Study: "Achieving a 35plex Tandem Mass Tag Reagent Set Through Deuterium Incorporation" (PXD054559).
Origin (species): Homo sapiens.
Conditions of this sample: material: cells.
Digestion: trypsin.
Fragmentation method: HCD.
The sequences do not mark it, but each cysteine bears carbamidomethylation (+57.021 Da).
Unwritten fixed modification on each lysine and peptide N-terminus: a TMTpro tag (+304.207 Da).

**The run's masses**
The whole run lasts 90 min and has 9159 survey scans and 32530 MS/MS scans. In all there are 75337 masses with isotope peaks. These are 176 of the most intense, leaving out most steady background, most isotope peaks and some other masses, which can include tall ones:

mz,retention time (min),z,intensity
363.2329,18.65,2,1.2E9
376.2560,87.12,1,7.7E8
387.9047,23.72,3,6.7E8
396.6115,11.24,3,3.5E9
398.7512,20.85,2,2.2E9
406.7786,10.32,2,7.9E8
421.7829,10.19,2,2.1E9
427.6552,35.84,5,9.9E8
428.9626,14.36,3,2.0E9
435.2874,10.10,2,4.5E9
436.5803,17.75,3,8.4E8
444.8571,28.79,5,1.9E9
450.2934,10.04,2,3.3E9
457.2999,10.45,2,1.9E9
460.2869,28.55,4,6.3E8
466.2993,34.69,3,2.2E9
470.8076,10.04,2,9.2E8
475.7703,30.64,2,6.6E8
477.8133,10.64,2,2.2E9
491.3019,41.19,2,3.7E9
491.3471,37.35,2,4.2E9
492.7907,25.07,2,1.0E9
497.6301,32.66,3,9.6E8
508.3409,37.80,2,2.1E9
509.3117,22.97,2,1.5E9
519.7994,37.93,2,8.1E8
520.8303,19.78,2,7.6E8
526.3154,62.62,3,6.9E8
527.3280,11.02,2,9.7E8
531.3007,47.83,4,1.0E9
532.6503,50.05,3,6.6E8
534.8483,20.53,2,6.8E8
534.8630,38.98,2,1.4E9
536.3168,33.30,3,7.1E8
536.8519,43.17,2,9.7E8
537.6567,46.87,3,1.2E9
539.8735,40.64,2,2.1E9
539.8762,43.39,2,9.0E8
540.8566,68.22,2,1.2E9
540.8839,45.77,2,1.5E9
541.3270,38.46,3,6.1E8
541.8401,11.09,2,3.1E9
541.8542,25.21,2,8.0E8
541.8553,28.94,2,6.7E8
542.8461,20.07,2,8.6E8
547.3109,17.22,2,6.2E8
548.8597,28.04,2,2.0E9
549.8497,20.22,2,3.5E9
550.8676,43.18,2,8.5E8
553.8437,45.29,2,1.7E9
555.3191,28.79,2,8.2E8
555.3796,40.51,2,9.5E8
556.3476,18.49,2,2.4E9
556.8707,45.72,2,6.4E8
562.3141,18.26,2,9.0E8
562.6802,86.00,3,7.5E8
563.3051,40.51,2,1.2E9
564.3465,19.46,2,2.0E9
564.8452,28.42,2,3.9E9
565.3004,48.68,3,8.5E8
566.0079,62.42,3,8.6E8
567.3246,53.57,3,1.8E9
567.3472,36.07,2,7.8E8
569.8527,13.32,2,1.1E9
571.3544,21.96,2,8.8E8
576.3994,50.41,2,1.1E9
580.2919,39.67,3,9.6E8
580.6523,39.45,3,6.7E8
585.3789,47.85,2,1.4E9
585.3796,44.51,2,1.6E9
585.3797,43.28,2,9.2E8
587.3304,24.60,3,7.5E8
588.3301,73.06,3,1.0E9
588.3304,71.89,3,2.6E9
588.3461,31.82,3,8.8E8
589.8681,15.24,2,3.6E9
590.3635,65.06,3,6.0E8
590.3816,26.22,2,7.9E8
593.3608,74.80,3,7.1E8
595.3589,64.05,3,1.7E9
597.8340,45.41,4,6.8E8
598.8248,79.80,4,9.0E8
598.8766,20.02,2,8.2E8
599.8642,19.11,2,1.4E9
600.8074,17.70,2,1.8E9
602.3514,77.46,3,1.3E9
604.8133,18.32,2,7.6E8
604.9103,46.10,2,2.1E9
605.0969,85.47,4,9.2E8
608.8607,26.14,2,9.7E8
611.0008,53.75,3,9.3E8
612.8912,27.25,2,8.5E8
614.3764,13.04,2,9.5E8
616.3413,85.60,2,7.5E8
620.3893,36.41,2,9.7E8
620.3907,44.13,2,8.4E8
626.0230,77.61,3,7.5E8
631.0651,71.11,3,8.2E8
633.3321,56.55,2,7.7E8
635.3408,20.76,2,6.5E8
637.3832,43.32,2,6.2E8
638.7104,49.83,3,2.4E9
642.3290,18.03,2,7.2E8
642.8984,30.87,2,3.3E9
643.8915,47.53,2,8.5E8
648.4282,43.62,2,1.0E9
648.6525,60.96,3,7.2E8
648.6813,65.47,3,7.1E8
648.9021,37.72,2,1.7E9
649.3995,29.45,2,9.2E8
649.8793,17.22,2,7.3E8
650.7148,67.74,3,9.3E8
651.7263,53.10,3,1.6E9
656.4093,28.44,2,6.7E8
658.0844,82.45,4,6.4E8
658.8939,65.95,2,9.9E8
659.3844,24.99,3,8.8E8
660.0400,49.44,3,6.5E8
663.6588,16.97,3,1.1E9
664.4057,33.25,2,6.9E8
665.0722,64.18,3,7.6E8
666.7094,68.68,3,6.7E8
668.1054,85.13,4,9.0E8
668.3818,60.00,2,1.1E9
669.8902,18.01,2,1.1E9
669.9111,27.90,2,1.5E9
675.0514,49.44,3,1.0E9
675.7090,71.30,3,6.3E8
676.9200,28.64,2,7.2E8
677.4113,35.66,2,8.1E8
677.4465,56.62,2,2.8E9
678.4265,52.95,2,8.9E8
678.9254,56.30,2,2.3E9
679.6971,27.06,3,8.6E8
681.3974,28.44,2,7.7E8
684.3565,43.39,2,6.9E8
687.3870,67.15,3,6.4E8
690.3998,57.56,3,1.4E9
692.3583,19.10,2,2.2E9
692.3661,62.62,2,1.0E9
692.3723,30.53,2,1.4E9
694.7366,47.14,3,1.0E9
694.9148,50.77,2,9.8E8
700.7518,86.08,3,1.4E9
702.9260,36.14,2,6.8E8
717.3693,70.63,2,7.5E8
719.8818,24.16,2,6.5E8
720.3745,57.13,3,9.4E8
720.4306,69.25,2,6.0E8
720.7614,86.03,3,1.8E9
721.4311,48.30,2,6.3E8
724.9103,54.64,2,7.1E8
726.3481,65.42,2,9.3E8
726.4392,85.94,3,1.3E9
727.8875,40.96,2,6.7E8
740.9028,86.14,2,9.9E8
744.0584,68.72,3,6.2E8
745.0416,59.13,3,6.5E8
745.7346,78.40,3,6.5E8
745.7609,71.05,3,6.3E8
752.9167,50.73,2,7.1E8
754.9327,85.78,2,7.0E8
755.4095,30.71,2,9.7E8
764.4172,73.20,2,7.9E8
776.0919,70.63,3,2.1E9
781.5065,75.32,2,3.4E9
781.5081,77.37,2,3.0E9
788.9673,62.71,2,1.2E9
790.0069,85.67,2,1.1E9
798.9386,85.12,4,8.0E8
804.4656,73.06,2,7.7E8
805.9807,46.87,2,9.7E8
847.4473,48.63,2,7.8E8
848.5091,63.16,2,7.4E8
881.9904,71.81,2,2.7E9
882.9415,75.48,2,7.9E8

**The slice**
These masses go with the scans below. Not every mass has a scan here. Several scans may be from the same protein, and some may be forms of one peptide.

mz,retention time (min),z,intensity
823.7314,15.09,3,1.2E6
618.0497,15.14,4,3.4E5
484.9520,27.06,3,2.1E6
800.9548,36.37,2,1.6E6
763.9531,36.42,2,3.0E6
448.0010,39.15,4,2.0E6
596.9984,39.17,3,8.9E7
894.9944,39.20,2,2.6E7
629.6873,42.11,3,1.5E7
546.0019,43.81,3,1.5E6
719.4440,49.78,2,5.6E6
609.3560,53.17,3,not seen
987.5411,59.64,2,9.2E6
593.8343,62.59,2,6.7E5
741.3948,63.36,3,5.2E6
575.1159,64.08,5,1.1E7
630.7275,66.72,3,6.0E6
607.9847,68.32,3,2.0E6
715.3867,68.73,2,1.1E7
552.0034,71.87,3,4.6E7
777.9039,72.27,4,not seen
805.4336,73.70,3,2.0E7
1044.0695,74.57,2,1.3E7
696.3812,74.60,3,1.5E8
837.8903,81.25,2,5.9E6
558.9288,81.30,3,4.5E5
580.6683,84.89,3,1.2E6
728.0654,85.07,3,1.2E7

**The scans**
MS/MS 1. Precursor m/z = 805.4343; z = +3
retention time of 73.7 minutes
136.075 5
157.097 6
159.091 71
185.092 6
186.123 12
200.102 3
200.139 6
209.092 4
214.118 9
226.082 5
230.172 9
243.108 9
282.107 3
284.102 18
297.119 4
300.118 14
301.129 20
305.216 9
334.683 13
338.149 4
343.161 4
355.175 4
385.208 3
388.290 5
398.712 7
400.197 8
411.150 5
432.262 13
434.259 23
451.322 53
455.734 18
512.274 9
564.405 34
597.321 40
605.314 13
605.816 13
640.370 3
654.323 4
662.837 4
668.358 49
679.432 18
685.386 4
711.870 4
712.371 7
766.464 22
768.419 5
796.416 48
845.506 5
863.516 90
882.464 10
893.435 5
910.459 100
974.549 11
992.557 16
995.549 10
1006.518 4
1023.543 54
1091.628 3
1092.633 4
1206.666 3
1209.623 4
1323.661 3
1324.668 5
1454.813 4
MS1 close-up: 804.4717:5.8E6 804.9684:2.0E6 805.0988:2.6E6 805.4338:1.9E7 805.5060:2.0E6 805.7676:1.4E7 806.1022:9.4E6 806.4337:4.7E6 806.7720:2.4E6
Matched peaks:
mz,ion
451.322,y1
564.405,y2
679.432,y3
766.464,y4
863.516,y5
432.262,y5++
992.557,y6
1091.628,y7
434.259,b1
597.321,b2
668.358,b3
796.416,b4
910.459,b5
1023.543,b6
1209.623,b7
1323.661,b8
845.506,y5-H2O
974.549,y6-H2O
893.435,b5-NH3
1006.518,b6-NH3
768.419,a4
882.464,a5
995.549,a6
157.097,int. PS-CO
185.092,int. PS
186.123,int. NV-CO
200.102,int. AQ
214.118,int. NV
243.108,int. QN
282.107,int. PSD-H2O
300.118,int. PSD
301.129,int. WN
343.161,int. NVE
400.197,int. WNV
136.075,imm Y
159.091,imm W
305.216,cleaved tag
1092.633,y7 13C
1324.668,b8 13C
Potential peptides: {"EYAQNIWNVEPSDLK": "99%"}
Source protein: Glycogen phosphorylase, liver form (PYGL, P06737)

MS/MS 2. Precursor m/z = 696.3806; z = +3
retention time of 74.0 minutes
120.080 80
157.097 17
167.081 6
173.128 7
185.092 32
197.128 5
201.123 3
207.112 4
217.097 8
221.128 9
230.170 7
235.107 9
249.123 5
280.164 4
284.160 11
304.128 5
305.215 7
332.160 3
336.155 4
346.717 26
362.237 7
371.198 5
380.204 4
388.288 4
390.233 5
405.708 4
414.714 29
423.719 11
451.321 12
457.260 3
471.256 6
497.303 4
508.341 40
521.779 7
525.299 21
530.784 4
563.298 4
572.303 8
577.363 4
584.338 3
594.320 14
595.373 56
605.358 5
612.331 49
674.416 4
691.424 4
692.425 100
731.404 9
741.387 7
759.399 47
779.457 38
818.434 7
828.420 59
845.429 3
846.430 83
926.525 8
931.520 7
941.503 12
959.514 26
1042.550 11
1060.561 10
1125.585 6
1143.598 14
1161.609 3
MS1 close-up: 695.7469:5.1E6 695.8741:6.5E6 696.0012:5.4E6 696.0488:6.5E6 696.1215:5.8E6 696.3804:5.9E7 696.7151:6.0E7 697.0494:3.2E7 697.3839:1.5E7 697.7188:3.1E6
Matched peaks:
mz,ion
451.321,y1
508.341,y2
595.373,y3
692.425,y4
346.717,y4++
779.457,y5
390.233,y5++
926.525,y6
362.237,b1
525.299,b2
612.331,b3
759.399,b4
846.430,b5
959.514,b6
1060.561,b7
1161.609,b8
577.363,y3-H2O
674.416,y4-H2O
594.320,b3-H2O
741.387,b4-H2O
828.420,b5-H2O
941.503,b6-H2O
1042.550,b7-H2O
1143.598,b8-H2O
497.303,a2
584.338,a3
731.404,a4
818.434,a5
931.520,a6
157.097,int. SP-CO
167.081,int. SP-H2O
173.128,int. SL-CO
185.092,int. SP
201.123,int. SL
207.112,int. SF-CO
217.097,int. SF-H2O
221.128,int. TF-CO
235.107,int. SF
249.123,int. TF
332.160,int. FSP
336.155,int. TFS
120.080,imm F
305.215,cleaved tag
Potential peptides: {"GYSFSLTTFSPSGK": "99%"}
Source protein: Proteasome subunit alpha type-2 (PSMA2, P25787)

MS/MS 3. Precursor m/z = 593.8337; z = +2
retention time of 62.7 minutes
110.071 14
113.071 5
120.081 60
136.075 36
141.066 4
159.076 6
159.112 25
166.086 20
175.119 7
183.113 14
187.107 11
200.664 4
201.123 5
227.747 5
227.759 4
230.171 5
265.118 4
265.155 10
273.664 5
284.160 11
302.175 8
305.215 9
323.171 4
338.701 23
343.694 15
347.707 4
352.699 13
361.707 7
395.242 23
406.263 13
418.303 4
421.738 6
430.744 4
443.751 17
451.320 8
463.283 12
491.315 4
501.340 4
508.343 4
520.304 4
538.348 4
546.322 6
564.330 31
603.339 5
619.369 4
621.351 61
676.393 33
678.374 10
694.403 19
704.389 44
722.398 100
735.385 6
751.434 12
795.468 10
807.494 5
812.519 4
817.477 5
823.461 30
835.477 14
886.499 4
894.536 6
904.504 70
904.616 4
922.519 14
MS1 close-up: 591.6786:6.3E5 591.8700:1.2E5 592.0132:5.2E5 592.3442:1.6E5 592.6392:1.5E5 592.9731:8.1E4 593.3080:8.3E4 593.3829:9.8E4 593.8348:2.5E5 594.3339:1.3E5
Matched peaks:
mz,ion
166.086,y1
265.155,y2
406.263,b1
463.283,b2
564.330,b3
621.351,b4
722.398,b5
835.477,b6
922.519,b7
546.322,b3-H2O
603.339,b4-H2O
704.389,b5-H2O
817.477,b6-H2O
904.504,b7-H2O
694.403,a5
141.066,int. GT-H2O
159.076,int. GT
159.112,int. SV-CO
183.113,int. LS-H2O
187.107,int. SV
201.123,int. LS
120.081,imm F
305.215,cleaved tag
Potential peptides: {"TGTGTLSVF": "99%"}
Source protein: Thymidylate synthase (TYMS, P04818)

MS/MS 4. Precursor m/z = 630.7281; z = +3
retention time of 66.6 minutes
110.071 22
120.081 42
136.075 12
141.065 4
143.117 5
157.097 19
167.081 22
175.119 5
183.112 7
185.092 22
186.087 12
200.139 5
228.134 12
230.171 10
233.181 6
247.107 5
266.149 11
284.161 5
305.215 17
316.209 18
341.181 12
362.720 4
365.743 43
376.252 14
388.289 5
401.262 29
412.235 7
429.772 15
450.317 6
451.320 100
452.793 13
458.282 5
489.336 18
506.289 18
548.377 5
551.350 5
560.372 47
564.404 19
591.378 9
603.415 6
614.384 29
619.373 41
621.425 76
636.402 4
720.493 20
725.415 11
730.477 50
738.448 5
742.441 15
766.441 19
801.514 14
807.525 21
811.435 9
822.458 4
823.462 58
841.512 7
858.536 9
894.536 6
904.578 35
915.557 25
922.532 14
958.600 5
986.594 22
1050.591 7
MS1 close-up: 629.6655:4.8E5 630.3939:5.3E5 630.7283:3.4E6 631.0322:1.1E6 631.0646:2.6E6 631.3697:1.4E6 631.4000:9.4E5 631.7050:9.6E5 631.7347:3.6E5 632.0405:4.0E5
Matched peaks:
mz,ion
451.320,y1
564.404,y2
621.425,y3
720.493,y4
807.525,y5
904.578,y6
452.793,y6++
376.252,b1
489.336,b2
560.372,b3
730.477,b5
801.514,b6
858.536,b7
915.557,b8
986.594,b9
603.415,y3-H2O
958.600,a9
157.097,int. VG
167.081,int. PS-H2O
185.092,int. PS
186.087,int. AGG
228.134,int. VAG
266.149,int. PSV-H2O
284.161,int. PSV
341.181,int. PSVG
305.215,cleaved tag
Potential peptides: {"ALAAVAGGAPSVGIK": "99%"}
Source protein: Proteasome subunit alpha type-2 (PSMA2, P25787)

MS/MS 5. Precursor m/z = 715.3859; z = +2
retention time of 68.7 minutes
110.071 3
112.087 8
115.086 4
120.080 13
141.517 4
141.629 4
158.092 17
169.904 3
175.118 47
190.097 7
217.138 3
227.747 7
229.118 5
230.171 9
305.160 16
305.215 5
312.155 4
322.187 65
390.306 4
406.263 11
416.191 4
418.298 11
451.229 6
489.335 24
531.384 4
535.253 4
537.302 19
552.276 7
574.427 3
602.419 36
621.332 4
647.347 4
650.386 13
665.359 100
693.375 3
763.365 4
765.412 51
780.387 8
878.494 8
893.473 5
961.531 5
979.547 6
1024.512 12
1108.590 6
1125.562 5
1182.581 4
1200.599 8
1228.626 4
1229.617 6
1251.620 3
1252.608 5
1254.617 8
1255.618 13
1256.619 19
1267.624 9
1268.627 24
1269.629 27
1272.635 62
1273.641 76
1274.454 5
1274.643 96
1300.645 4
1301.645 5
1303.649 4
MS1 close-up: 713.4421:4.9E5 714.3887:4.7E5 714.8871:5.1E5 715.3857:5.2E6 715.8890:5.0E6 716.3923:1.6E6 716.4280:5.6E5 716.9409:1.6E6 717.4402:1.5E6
Matched peaks:
mz,ion
175.118,y1
322.187,y2
451.229,y3
552.276,y4
665.359,y5
780.387,y6
893.473,y7
1024.512,y8
406.263,b1
537.302,b2
650.386,b3
765.412,b4
878.494,b5
979.547,b6
1108.590,b7
158.092,y1-NH3
305.160,y2-NH3
535.253,y4-NH3
647.347,y5-H2O
763.365,y6-NH3
961.531,b6-H2O
229.118,int. ID
112.087,imm R-NH3
120.080,imm F
305.215,cleaved tag
Potential peptides: {"TMIDLTEFR": "99%"}
Source protein: Centrosomal protein of 290 kDa (CEP290, O15078)

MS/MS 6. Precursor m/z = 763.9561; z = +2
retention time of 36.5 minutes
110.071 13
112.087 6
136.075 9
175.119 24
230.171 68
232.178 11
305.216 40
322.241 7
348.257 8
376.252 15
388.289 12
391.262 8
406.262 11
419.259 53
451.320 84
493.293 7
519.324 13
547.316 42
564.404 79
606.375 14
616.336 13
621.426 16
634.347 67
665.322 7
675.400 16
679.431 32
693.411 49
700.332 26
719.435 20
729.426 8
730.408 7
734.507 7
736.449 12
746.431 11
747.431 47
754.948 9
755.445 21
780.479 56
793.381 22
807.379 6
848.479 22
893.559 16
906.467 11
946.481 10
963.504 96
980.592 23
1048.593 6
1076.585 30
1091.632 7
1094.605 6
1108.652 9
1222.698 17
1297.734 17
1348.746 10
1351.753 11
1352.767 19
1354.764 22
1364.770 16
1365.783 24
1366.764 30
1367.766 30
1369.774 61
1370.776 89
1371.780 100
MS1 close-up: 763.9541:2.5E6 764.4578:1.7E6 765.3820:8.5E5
Matched peaks:
mz,ion
451.320,y1
564.404,y2
679.431,y3
780.479,y4
893.559,y5
980.592,y6
1108.652,y7
419.259,b1
547.316,b2
634.347,b3
747.431,b4
848.479,b5
963.504,b6
1076.585,b7
1091.632,y7-NH3
616.336,b3-H2O
729.426,b4-H2O
730.408,b4-NH3
946.481,b6-NH3
391.262,a1
519.324,a2
719.435,a4
1048.593,a7
754.948,parent-H2O++
755.445,parent-NH3++
305.216,cleaved tag
Potential peptides: {"NQSITDLK": "99%"}
Source protein: Centrosomal protein of 290 kDa (CEP290, O15078)

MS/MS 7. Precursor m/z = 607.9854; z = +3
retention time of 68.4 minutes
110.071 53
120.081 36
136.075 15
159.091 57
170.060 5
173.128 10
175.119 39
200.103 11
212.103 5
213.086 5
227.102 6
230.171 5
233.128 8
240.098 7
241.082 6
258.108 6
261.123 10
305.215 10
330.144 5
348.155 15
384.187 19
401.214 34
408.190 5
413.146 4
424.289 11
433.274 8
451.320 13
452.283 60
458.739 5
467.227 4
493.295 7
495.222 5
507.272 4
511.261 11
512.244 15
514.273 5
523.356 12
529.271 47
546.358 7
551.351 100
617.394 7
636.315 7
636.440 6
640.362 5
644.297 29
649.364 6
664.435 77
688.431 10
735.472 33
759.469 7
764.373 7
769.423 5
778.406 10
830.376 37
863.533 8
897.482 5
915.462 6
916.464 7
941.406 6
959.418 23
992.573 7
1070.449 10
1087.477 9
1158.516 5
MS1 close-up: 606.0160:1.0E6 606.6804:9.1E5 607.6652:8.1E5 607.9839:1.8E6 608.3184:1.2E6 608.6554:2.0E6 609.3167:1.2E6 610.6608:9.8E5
Matched peaks:
mz,ion
175.119,y1
401.214,y3
529.271,y4
644.297,y5
830.376,y6
959.418,y7
1087.477,y8
1158.516,y9
452.283,b1
551.351,b2
664.435,b3
735.472,b4
863.533,b5
992.573,b6
384.187,y3-NH3
511.261,y4-H2O
512.244,y4-NH3
941.406,y7-H2O
1070.449,y8-NH3
424.289,a1
523.356,a2
636.440,a3
200.103,int. AQ
227.102,int. PE
240.098,int. QE-H2O
258.108,int. QE
120.081,imm F
159.091,imm W
305.215,cleaved tag
Potential peptides: {"FVLAQEWDQPER": "99%"}
Source protein: Integral membrane protein DGCR2/IDD (DGCR2, P98153)

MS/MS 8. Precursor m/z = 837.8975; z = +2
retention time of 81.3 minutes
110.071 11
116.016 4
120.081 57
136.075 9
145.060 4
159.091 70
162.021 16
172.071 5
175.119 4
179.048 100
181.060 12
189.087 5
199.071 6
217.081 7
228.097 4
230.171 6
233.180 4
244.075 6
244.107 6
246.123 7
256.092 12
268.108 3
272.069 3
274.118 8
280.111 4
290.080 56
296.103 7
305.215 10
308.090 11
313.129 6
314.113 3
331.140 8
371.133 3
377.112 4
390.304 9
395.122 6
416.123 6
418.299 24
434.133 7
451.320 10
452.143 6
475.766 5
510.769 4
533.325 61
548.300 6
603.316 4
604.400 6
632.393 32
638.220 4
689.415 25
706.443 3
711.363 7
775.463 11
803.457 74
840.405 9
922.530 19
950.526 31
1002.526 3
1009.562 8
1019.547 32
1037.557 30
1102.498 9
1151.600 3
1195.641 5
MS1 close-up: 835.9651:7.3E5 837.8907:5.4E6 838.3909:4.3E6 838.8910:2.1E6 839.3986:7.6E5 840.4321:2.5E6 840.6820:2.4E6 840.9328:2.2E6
Matched peaks:
mz,ion
179.048,y1
308.090,y2
395.122,y3
452.143,y4
638.220,y5
418.299,b1
533.325,b2
632.393,b3
689.415,b4
803.457,b5
950.526,b6
1037.557,b7
290.080,y2-H2O
377.112,y3-H2O
434.133,y4-H2O
1019.547,b7-H2O
390.304,a1
604.400,a3
775.463,a5
922.530,a6
1009.562,a7
145.060,int. GS
172.071,int. GN
189.087,int. SE-CO
199.071,int. SE-H2O
217.081,int. SE
244.107,int. WG
246.123,int. SW-CO
274.118,int. SW
313.129,int. SWG-H2O
331.140,int. SWG
120.081,imm F
159.091,imm W
305.215,cleaved tag
Potential peptides: {"LDVGNFSWGSEC": "90%"}
Source protein: Small ribosomal subunit protein eS8 (RPS8, P62241)

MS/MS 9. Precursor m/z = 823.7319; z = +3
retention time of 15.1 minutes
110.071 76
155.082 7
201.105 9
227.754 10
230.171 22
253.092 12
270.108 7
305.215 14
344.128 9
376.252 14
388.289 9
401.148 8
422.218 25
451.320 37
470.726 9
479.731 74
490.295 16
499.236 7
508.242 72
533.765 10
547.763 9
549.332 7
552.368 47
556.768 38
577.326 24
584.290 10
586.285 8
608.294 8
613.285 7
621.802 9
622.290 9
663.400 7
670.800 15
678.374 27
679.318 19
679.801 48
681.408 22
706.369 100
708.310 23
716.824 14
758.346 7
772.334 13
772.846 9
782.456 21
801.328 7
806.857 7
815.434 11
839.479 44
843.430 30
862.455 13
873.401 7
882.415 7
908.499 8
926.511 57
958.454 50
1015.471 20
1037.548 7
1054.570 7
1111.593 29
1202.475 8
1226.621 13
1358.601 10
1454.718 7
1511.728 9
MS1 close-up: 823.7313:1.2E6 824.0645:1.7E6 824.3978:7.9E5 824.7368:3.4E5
Matched peaks:
mz,ion
451.320,y1
552.368,y2
681.408,y3
782.456,y4
839.479,y5
926.511,y6
1054.570,y7
1111.593,y8
1226.621,y9
1454.718,y11
1511.728,y12
882.415,y14++
376.252,b1
490.295,b2
577.326,b3
706.369,b4
843.430,b5
422.218,b5++
958.454,b6
479.731,b6++
1015.471,b7
508.242,b7++
556.768,b8++
622.290,b9++
1358.601,b10
679.801,b10++
708.310,b11++
663.400,y3-H2O
908.499,y6-H2O
1037.548,y7-NH3
873.401,y14-H2O++
470.726,b6-H2O++
499.236,b7-H2O++
547.763,b8-H2O++
613.285,b9-H2O++
670.800,b10-H2O++
806.857,b13-H2O++
549.332,a3
678.374,a4
815.434,a5
155.082,int. GP
253.092,int. HN[+0.9840]
270.108,int. N[+0.9840]GP
344.128,int. PMD
401.148,int. N[+0.9840]GPM
110.071,imm H
305.215,cleaved tag
Potential peptides: {"ANSEHN[+0.9840]GPMDGQSGTETK": "99%"}
Source protein: Heat shock 70 kDa protein 4L (HSPA4L, O95757)

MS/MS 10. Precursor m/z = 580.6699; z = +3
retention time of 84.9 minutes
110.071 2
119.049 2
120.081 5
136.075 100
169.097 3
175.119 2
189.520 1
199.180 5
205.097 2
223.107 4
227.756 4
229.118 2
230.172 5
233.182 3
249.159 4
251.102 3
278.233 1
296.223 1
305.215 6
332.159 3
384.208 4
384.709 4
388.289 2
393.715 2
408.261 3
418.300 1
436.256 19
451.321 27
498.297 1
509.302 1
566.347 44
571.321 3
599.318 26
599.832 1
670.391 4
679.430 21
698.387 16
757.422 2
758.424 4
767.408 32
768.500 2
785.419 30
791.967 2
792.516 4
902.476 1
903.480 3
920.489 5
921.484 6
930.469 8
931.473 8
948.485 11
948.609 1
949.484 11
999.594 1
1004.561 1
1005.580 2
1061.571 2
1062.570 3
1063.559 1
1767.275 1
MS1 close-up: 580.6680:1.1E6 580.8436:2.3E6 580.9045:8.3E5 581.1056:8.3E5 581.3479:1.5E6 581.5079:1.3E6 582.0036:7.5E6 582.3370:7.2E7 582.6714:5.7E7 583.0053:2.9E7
Matched peaks:
mz,ion
451.321,y1
566.347,y2
679.430,y3
792.516,y4
436.256,b1
599.318,b2
698.387,b3
785.419,b4
948.485,b5
1061.571,b6
767.408,b4-H2O
930.469,b5-H2O
408.261,a1
571.321,a2
670.391,a3
757.422,a4
920.489,a5
223.107,int. SY-CO
229.118,int. LD
251.102,int. SY
136.075,imm Y
305.215,cleaved tag
931.473,b5-H2O 13C
949.484,b5 13C
Potential peptides: {"MYVSYLLDK": "99%"}
Source protein: Homeobox protein CDX-2 (CDX2, Q99626)

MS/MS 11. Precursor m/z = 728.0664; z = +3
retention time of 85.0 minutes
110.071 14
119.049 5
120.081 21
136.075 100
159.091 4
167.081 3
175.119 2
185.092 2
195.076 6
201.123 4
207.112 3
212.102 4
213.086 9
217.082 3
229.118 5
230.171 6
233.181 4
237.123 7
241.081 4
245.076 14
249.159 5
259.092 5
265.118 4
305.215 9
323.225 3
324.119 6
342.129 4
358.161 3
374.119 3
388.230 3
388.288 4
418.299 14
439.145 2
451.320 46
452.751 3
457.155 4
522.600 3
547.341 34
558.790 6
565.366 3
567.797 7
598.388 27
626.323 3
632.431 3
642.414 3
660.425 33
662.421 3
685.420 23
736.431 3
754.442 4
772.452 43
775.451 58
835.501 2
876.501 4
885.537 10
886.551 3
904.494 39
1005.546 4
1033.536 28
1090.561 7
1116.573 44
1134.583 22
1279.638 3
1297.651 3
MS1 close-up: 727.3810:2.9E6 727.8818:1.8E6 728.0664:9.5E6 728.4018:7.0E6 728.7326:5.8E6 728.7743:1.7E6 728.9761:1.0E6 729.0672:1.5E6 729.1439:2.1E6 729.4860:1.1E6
Matched peaks:
mz,ion
451.320,y1
598.388,y2
685.420,y3
772.452,y4
885.537,y5
418.299,b1
547.341,b2
660.425,b3
775.451,b4
904.494,b5
1033.536,b6
1134.583,b7
1297.651,b8
754.442,y4-H2O
642.414,b3-H2O
1116.573,b7-H2O
1279.638,b8-H2O
632.431,a3
876.501,a5
1005.546,a6
201.123,int. LS
217.082,int. DE-CO
229.118,int. ID
237.123,int. TY-CO
241.081,int. EE-H2O
245.076,int. DE
259.092,int. EE
265.118,int. TY
358.161,int. EID
374.119,int. DEE
120.081,imm F
136.075,imm Y
305.215,cleaved tag
Potential peptides: {"LEIDEETYLSSFK": "99%"}
Source protein: Exosome RNA helicase MTR4 (MTREX, P42285)

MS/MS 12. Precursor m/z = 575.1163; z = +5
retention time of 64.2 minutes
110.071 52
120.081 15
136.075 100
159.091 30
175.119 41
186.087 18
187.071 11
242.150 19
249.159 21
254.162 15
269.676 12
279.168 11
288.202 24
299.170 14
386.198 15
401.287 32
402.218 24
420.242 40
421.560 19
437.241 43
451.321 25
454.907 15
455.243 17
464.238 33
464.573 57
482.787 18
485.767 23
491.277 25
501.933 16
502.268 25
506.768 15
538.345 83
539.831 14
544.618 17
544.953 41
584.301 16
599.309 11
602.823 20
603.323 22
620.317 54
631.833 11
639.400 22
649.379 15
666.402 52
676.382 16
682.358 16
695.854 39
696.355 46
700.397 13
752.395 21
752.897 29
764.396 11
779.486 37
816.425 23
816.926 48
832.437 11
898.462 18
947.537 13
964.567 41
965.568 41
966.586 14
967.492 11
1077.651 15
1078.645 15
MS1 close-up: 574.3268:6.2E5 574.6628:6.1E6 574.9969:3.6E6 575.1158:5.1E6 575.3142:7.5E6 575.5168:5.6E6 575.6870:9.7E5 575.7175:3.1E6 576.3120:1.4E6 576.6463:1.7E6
Matched peaks:
mz,ion
175.119,y1
288.202,y2
401.287,y3
538.345,y4
269.676,y4++
666.402,y5
779.486,y6
964.567,y8
482.787,y8++
1077.651,y9
420.242,b1
491.277,b2
620.317,b3
437.241,b5++
485.767,b6++
602.823,b8++
402.218,b8+++
695.854,b10++
464.238,b10+++
752.395,b11++
501.933,b11+++
816.425,b12++
544.618,b12+++
649.379,y5-NH3
947.537,y8-NH3
676.382,y11-NH3++
186.087,int. GQ
187.071,int. GE
242.150,int. LQ
254.162,int. PR
299.170,int. LGQ
110.071,imm H
136.075,imm Y
502.268,b11+++ 13C
603.323,b8++ 13C
696.355,b10++ 13C
752.897,b11++ 13C
965.568,y8 13C
1078.645,y9 13C
Potential peptides: {"DAEPRPPHGELQYLGQIQHILR": "99%"}
Source protein: Thymidylate synthase (TYMS, P04818)

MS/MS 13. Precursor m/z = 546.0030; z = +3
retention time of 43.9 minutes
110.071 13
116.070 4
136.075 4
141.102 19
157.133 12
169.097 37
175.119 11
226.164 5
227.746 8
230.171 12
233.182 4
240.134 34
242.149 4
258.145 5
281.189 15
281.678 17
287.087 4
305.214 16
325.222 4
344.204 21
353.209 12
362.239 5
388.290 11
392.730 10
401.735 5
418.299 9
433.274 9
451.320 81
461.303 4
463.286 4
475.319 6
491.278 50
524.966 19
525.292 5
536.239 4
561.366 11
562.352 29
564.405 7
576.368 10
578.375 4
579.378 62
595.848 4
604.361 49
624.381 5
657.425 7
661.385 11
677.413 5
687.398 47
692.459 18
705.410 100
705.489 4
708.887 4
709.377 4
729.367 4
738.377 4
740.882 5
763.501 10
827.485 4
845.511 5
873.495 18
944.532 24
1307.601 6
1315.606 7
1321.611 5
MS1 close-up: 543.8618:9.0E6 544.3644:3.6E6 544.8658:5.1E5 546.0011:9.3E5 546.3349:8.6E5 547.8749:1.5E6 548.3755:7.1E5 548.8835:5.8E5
Matched peaks:
mz,ion
451.320,y1
226.164,y1++
579.378,y2
692.459,y3
763.501,y4
362.239,b1
491.278,b2
604.361,b3
705.410,b4
873.495,b6
944.532,b7
561.366,y2-H2O
562.352,y2-NH3
281.678,y2-NH3++
687.398,b4-H2O
463.286,a2
576.368,a3
677.413,a4
141.102,int. PA-CO
169.097,int. PA
240.134,int. PAA
242.149,int. IQ
305.214,cleaved tag
Potential peptides: {"GEITPAAIQK": "99%"}
Source protein: Protein SSXT (SS18, Q15532)

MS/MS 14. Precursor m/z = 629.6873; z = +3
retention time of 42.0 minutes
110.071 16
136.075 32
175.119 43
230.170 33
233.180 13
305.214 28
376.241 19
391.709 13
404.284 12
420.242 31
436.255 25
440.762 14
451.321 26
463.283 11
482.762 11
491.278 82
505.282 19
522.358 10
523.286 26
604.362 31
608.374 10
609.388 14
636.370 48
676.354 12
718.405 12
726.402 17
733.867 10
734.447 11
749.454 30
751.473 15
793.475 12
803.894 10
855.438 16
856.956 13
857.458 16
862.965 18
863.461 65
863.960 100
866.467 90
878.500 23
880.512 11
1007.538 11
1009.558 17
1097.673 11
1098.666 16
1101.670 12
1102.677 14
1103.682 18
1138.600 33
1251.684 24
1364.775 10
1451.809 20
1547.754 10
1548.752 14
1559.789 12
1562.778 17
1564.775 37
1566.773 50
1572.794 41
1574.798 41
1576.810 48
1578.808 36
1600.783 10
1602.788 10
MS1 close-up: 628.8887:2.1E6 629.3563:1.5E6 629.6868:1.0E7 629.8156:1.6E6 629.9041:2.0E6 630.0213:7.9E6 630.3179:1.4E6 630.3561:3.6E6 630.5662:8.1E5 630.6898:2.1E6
Matched peaks:
mz,ion
175.119,y1
751.473,y4
376.241,y4++
880.512,y5
440.762,y5++
1009.558,y6
505.282,y6++
1138.600,y7
1251.684,y8
1364.775,y9
1451.809,y10
726.402,y10++
436.255,b1
523.286,b2
636.370,b3
749.454,b4
878.500,b5
1007.538,b6
734.447,y4-NH3
608.374,a3
305.214,cleaved tag
Potential peptides: {"MSLIEEEGSKR": "99%"}
Source protein: Glycogen phosphorylase, liver form (PYGL, P06737)

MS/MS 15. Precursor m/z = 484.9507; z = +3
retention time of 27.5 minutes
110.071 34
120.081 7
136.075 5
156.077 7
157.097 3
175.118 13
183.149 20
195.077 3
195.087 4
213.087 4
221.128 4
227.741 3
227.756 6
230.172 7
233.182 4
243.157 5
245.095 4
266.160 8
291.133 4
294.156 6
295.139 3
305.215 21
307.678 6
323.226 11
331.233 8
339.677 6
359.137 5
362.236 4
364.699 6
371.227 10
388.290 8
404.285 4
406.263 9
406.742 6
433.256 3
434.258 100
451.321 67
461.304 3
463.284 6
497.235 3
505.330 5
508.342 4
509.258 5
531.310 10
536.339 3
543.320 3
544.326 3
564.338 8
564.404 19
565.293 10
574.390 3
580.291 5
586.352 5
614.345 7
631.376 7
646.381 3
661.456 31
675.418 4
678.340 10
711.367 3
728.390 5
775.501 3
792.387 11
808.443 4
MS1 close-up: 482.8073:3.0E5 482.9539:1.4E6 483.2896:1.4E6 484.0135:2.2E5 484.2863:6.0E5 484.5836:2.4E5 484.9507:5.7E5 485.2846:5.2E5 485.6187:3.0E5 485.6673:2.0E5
Matched peaks:
mz,ion
451.321,y1
564.404,y2
661.456,y3
331.233,y3++
775.501,y4
434.258,b1
531.310,b2
678.340,b3
792.387,b4
614.345,b3-CH4SO
728.390,b4-CH4SO
406.263,a1
245.095,int. PM[+15.9949]
359.137,int. PM[+15.9949]N
305.215,cleaved tag
Potential peptides: {"EPM[+15.9949]NPIK": "99%"}
Source protein: Inorganic pyrophosphatase 2, mitochondrial (PPA2, Q9H2U2)

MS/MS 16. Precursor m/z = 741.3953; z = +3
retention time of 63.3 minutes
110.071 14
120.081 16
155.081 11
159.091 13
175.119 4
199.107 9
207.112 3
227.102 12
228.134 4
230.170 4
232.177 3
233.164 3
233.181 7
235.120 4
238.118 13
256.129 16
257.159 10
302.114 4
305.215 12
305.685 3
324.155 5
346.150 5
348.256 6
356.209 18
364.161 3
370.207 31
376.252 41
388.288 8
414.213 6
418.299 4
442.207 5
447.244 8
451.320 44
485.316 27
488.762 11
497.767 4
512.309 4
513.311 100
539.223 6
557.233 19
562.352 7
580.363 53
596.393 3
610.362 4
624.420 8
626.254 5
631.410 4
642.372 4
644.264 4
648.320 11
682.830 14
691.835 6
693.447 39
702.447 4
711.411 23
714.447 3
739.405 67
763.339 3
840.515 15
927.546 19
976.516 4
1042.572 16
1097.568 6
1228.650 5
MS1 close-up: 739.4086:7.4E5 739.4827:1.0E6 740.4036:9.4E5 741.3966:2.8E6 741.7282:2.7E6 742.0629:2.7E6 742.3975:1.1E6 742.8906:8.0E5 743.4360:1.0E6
Matched peaks:
mz,ion
451.320,y1
580.363,y2
693.447,y3
840.515,y4
927.546,y5
1042.572,y6
1228.650,y7
376.252,b1
513.311,b2
257.159,b2++
610.362,b3
305.685,b3++
739.405,b4
370.207,b4++
447.244,b6++
497.767,b7++
648.320,b9++
691.835,b10++
562.352,y2-H2O
976.516,b7-H2O
488.762,b7-H2O++
682.830,b10-H2O++
348.256,a1
485.316,a2
711.411,a4
155.081,int. PG
199.107,int. PE-CO
227.102,int. PE
235.120,int. HP
238.118,int. PGT-H2O
256.129,int. PGT
302.114,int. WD
324.155,int. PEP
346.150,int. HPE-H2O
364.161,int. HPE
442.207,int. PGTW
557.233,int. PGTWD
644.264,int. PGTWDS
110.071,imm H
120.081,imm F
159.091,imm W
305.215,cleaved tag
Potential peptides: {"AHPEPGTWDSFLEK": "99%"}
Source protein: Sulfotransferase 1A3 (SULT1A3, P0DMM9)

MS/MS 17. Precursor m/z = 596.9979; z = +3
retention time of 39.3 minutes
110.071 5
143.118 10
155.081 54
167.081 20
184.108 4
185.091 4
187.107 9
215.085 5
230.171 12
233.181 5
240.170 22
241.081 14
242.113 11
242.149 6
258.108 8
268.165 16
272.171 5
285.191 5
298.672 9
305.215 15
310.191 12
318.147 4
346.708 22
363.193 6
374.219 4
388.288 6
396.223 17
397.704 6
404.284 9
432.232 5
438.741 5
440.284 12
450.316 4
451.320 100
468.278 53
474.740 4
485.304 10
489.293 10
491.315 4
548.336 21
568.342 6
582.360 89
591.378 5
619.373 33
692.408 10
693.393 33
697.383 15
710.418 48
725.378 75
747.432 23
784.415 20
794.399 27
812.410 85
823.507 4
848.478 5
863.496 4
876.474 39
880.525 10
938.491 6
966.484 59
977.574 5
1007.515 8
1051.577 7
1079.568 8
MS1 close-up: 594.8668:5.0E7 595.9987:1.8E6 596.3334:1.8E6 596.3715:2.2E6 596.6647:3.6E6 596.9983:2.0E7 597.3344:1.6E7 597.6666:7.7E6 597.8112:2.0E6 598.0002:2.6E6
Matched peaks:
mz,ion
451.320,y1
582.360,y2
710.418,y3
823.507,y4
880.525,y5
977.574,y6
489.293,y6++
468.278,b1
725.378,b3
812.410,b4
966.484,b6
1079.568,b7
692.408,y3-H2O
693.393,y3-NH3
863.496,y5-NH3
794.399,b4-H2O
440.284,a1
568.342,a2
697.383,a3
784.415,a4
938.491,a6
1051.577,a7
155.081,int. PG
167.081,int. SP-H2O
185.091,int. SP
242.113,int. SPG
242.149,int. IQ
258.108,int. QE
268.165,int. PGI
396.223,int. PGIQ
305.215,cleaved tag
Potential peptides: {"YQESPGIQMK": "99%"}
Source protein: Probable ATP-dependent RNA helicase DDX20 (DDX20, Q9UHI6)

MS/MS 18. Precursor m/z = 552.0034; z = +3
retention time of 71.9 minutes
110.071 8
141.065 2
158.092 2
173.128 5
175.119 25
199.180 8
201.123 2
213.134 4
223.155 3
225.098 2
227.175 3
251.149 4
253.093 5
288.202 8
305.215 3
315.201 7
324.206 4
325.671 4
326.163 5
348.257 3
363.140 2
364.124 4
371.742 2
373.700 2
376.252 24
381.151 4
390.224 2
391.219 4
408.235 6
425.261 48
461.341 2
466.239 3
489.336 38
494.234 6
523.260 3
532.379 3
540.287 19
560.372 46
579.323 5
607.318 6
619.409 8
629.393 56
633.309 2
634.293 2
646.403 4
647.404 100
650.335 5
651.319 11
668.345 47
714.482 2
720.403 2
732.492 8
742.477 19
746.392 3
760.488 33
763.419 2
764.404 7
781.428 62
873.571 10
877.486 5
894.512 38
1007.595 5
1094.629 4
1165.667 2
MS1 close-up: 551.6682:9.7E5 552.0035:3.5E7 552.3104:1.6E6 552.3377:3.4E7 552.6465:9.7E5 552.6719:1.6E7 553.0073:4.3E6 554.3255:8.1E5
Matched peaks:
mz,ion
175.119,y1
288.202,y2
425.261,y3
213.134,y3++
540.287,y4
668.345,y5
781.428,y6
391.219,y6++
894.512,y7
1007.595,y8
1094.629,y9
1165.667,y10
376.252,b1
489.336,b2
560.372,b3
647.404,b4
760.488,b5
873.571,b6
158.092,y1-NH3
408.235,y3-NH3
523.260,y4-NH3
650.335,y5-H2O
651.319,y5-NH3
325.671,y5-H2O++
326.163,y5-NH3++
763.419,y6-H2O
764.404,y6-NH3
877.486,y7-NH3
629.393,b4-H2O
742.477,b5-H2O
348.257,a1
461.341,a2
532.379,a3
619.409,a4
732.492,a5
173.128,int. SI-CO
199.180,int. IL-CO
201.123,int. SI
223.155,int. HI-CO
225.098,int. DH-CO
227.175,int. IL
251.149,int. HI
253.093,int. DH
381.151,int. QDH
494.234,int. LQDH
110.071,imm H
305.215,cleaved tag
Potential peptides: {"ALASILLQDHIR": "99%"}
Source protein: Atlastin-3 (ATL3, Q6DD88)

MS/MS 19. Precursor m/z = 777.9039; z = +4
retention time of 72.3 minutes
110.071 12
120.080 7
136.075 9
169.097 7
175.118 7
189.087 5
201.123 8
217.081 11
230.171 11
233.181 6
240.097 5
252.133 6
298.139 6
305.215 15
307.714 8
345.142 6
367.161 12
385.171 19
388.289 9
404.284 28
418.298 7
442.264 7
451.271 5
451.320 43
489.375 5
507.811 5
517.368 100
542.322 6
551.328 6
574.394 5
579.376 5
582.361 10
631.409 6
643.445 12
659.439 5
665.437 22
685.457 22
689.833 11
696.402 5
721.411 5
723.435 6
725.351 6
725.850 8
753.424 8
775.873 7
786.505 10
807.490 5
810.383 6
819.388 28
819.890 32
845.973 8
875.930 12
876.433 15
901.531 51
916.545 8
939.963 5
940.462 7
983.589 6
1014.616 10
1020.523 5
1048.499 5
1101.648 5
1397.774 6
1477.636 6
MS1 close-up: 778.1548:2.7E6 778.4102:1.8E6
Matched peaks:
mz,ion
451.320,y1
582.361,y2
696.402,y3
753.424,y4
689.833,y11++
725.351,y12++
775.873,y13++
819.388,y14++
875.930,y15++
939.963,y16++
404.284,b1
517.368,b2
685.457,b4
786.505,b5
901.531,b6
1014.616,b7
1101.648,b8
810.383,y14-H2O++
489.375,a2
169.097,int. PA
189.087,int. ST
201.123,int. LS
217.081,int. TD
345.142,int. SEQ
385.171,int. PATD
305.215,cleaved tag
725.850,y12++ 13C
819.890,y14++ 13C
876.433,y15++ 13C
940.462,y16++ 13C
Potential peptides: {"VIPATDLSEQISTAGTEASGTGNMK with a sodium ion in place of a proton (+21.982 Da); the site is not settled": "90%"}
Source protein: Glycogen phosphorylase, liver form (PYGL, P06737)

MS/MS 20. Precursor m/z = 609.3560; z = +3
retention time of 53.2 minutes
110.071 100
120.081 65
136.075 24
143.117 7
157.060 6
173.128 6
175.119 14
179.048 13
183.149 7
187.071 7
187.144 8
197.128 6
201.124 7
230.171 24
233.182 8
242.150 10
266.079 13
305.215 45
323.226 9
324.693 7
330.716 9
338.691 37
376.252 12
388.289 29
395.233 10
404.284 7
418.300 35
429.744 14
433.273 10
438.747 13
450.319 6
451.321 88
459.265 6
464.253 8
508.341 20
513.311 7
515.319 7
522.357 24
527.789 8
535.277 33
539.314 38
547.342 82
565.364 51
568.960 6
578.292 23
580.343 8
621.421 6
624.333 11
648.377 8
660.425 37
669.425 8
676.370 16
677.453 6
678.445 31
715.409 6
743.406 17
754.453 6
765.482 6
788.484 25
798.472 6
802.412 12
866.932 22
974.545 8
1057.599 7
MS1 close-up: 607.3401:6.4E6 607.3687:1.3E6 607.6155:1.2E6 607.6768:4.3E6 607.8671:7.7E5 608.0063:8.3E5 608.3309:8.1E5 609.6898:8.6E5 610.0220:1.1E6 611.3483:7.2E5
Matched peaks:
mz,ion
451.321,y1
565.364,y2
678.445,y3
765.482,y4
418.300,b1
547.342,b2
660.425,b3
788.484,b4
974.545,b6
305.215,cleaved tag
Potential peptides: {"LELQADSSLNK": "99%"}
Source protein: Centrosomal protein of 290 kDa (CEP290, O15078)

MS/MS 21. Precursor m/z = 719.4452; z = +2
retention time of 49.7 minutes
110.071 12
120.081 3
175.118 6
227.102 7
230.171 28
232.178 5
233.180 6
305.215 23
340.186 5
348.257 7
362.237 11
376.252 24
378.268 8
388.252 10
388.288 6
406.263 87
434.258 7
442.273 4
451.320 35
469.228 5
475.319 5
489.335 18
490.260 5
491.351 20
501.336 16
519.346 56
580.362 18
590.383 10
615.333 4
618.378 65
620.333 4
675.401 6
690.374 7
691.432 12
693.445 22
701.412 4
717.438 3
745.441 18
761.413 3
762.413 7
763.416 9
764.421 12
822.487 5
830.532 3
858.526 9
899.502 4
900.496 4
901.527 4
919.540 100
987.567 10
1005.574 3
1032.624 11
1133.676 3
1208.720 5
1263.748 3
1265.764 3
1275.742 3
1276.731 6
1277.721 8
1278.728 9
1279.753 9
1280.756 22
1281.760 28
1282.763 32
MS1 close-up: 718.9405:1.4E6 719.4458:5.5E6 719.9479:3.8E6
Matched peaks:
mz,ion
451.320,y1
580.362,y2
693.445,y3
822.487,y4
919.540,y5
1032.624,y6
406.263,b1
519.346,b2
745.441,b4
858.526,b5
987.567,b6
901.527,y5-H2O
501.336,b2-H2O
378.268,a1
491.351,a2
830.532,a5
227.102,int. PE
340.186,int. IPE
469.228,int. PELE
305.215,cleaved tag
Potential peptides: {"TIPELEK": "99%"}
Source protein: Centrosomal protein of 290 kDa (CEP290, O15078)

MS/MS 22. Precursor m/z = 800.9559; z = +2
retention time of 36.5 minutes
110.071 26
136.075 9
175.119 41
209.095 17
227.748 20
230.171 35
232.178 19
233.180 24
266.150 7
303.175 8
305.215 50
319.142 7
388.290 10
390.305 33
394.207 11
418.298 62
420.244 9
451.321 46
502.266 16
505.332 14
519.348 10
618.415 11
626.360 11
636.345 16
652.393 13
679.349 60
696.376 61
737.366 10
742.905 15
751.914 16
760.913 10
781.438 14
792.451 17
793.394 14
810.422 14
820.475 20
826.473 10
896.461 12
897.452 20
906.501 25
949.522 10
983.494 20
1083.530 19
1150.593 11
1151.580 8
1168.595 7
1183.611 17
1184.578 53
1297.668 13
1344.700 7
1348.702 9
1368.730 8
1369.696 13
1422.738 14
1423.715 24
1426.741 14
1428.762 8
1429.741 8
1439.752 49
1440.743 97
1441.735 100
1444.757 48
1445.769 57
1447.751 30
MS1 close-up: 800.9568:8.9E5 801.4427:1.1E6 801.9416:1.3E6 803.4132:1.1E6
Matched peaks:
mz,ion
451.321,y1
652.393,y3
781.438,y4
896.461,y5
983.494,y6
1183.611,y8
418.298,b1
505.332,b2
618.415,b3
820.475,b5
949.522,b6
1150.593,b8
390.305,a1
792.451,parent-NH3++
305.215,cleaved tag
Potential peptides: {"ISLSN[+0.9840]ESNK": "99%"}
Source protein: Glycogen phosphorylase, liver form (PYGL, P06737)

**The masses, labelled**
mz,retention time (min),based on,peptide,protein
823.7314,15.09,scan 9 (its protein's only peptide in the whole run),ANSEHN[+0.9840]GPMDGQSGTETK,HSPA4L (rests on one peptide)
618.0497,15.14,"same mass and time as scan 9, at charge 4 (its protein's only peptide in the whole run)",ANSEHN[+0.9840]GPMDGQSGTETK,HSPA4L (rests on one peptide)
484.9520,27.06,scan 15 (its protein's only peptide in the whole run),EPM[+15.9949]NPIK,PPA2 (rests on one peptide)
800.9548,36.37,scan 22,ISLSN[+0.9840]ESNK,PYGL
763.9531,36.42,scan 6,NQSITDLK,CEP290
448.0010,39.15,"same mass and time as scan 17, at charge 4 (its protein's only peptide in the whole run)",YQESPGIQMK,DDX20 (rests on one peptide)
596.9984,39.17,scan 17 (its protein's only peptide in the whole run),YQESPGIQMK,DDX20 (rests on one peptide)
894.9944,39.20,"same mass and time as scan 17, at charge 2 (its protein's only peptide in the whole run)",YQESPGIQMK,DDX20 (rests on one peptide)
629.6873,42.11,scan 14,MSLIEEEGSKR,PYGL
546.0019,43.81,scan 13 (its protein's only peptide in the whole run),GEITPAAIQK,SS18 (rests on one peptide)
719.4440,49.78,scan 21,TIPELEK,CEP290
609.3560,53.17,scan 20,LELQADSSLNK,CEP290
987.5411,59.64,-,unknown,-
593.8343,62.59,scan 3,TGTGTLSVF,TYMS
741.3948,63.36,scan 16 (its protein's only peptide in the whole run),AHPEPGTWDSFLEK,SULT1A3 (rests on one peptide)
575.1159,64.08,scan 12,DAEPRPPHGELQYLGQIQHILR,TYMS
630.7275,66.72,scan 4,ALAAVAGGAPSVGIK,PSMA2
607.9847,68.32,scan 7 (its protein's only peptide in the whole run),FVLAQEWDQPER,DGCR2 (rests on one peptide)
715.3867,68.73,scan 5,TMIDLTEFR,CEP290
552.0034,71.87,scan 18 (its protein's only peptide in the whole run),ALASILLQDHIR,ATL3 (rests on one peptide)
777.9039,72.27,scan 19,VIPATDLSEQISTAGTEASGTGNMK with a sodium ion in place of a proton (+21.982 Da) (unlocalised),PYGL
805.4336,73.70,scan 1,EYAQNIWNVEPSDLK,PYGL
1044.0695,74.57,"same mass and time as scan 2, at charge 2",GYSFSLTTFSPSGK,PSMA2
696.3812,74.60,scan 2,GYSFSLTTFSPSGK,PSMA2
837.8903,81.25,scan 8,LDVGNFSWGSEC,RPS8
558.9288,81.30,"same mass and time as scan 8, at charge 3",LDVGNFSWGSEC,RPS8
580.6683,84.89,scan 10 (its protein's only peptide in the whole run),MYVSYLLDK,CDX2 (rests on one peptide)
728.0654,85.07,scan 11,LEIDEETYLSSFK,MTREX

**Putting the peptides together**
- Scans 1, 14, 19 and 22: 4 peptides of Glycogen phosphorylase, liver form (PYGL, P06737). These scans cover residues 429-439, 657-681 and 820-843 of its 847 residues.
- Scans 2 and 4: 2 peptides of Proteasome subunit alpha type-2 (PSMA2, P25787). These scans cover residues 5-18 and 25-39 of its 234 residues.
- Scans 3 and 12: 2 peptides of Thymidylate synthase (TYMS, P04818). These scans cover residues 21-42 and 51-59 of its 313 residues.
- Scans 5, 6, 20 and 21: 4 peptides of Centrosomal protein of 290 kDa (CEP290, O15078). These scans cover residues 513-521, 1588-1598, 2126-2132 and 2290-2297 of its 2479 residues.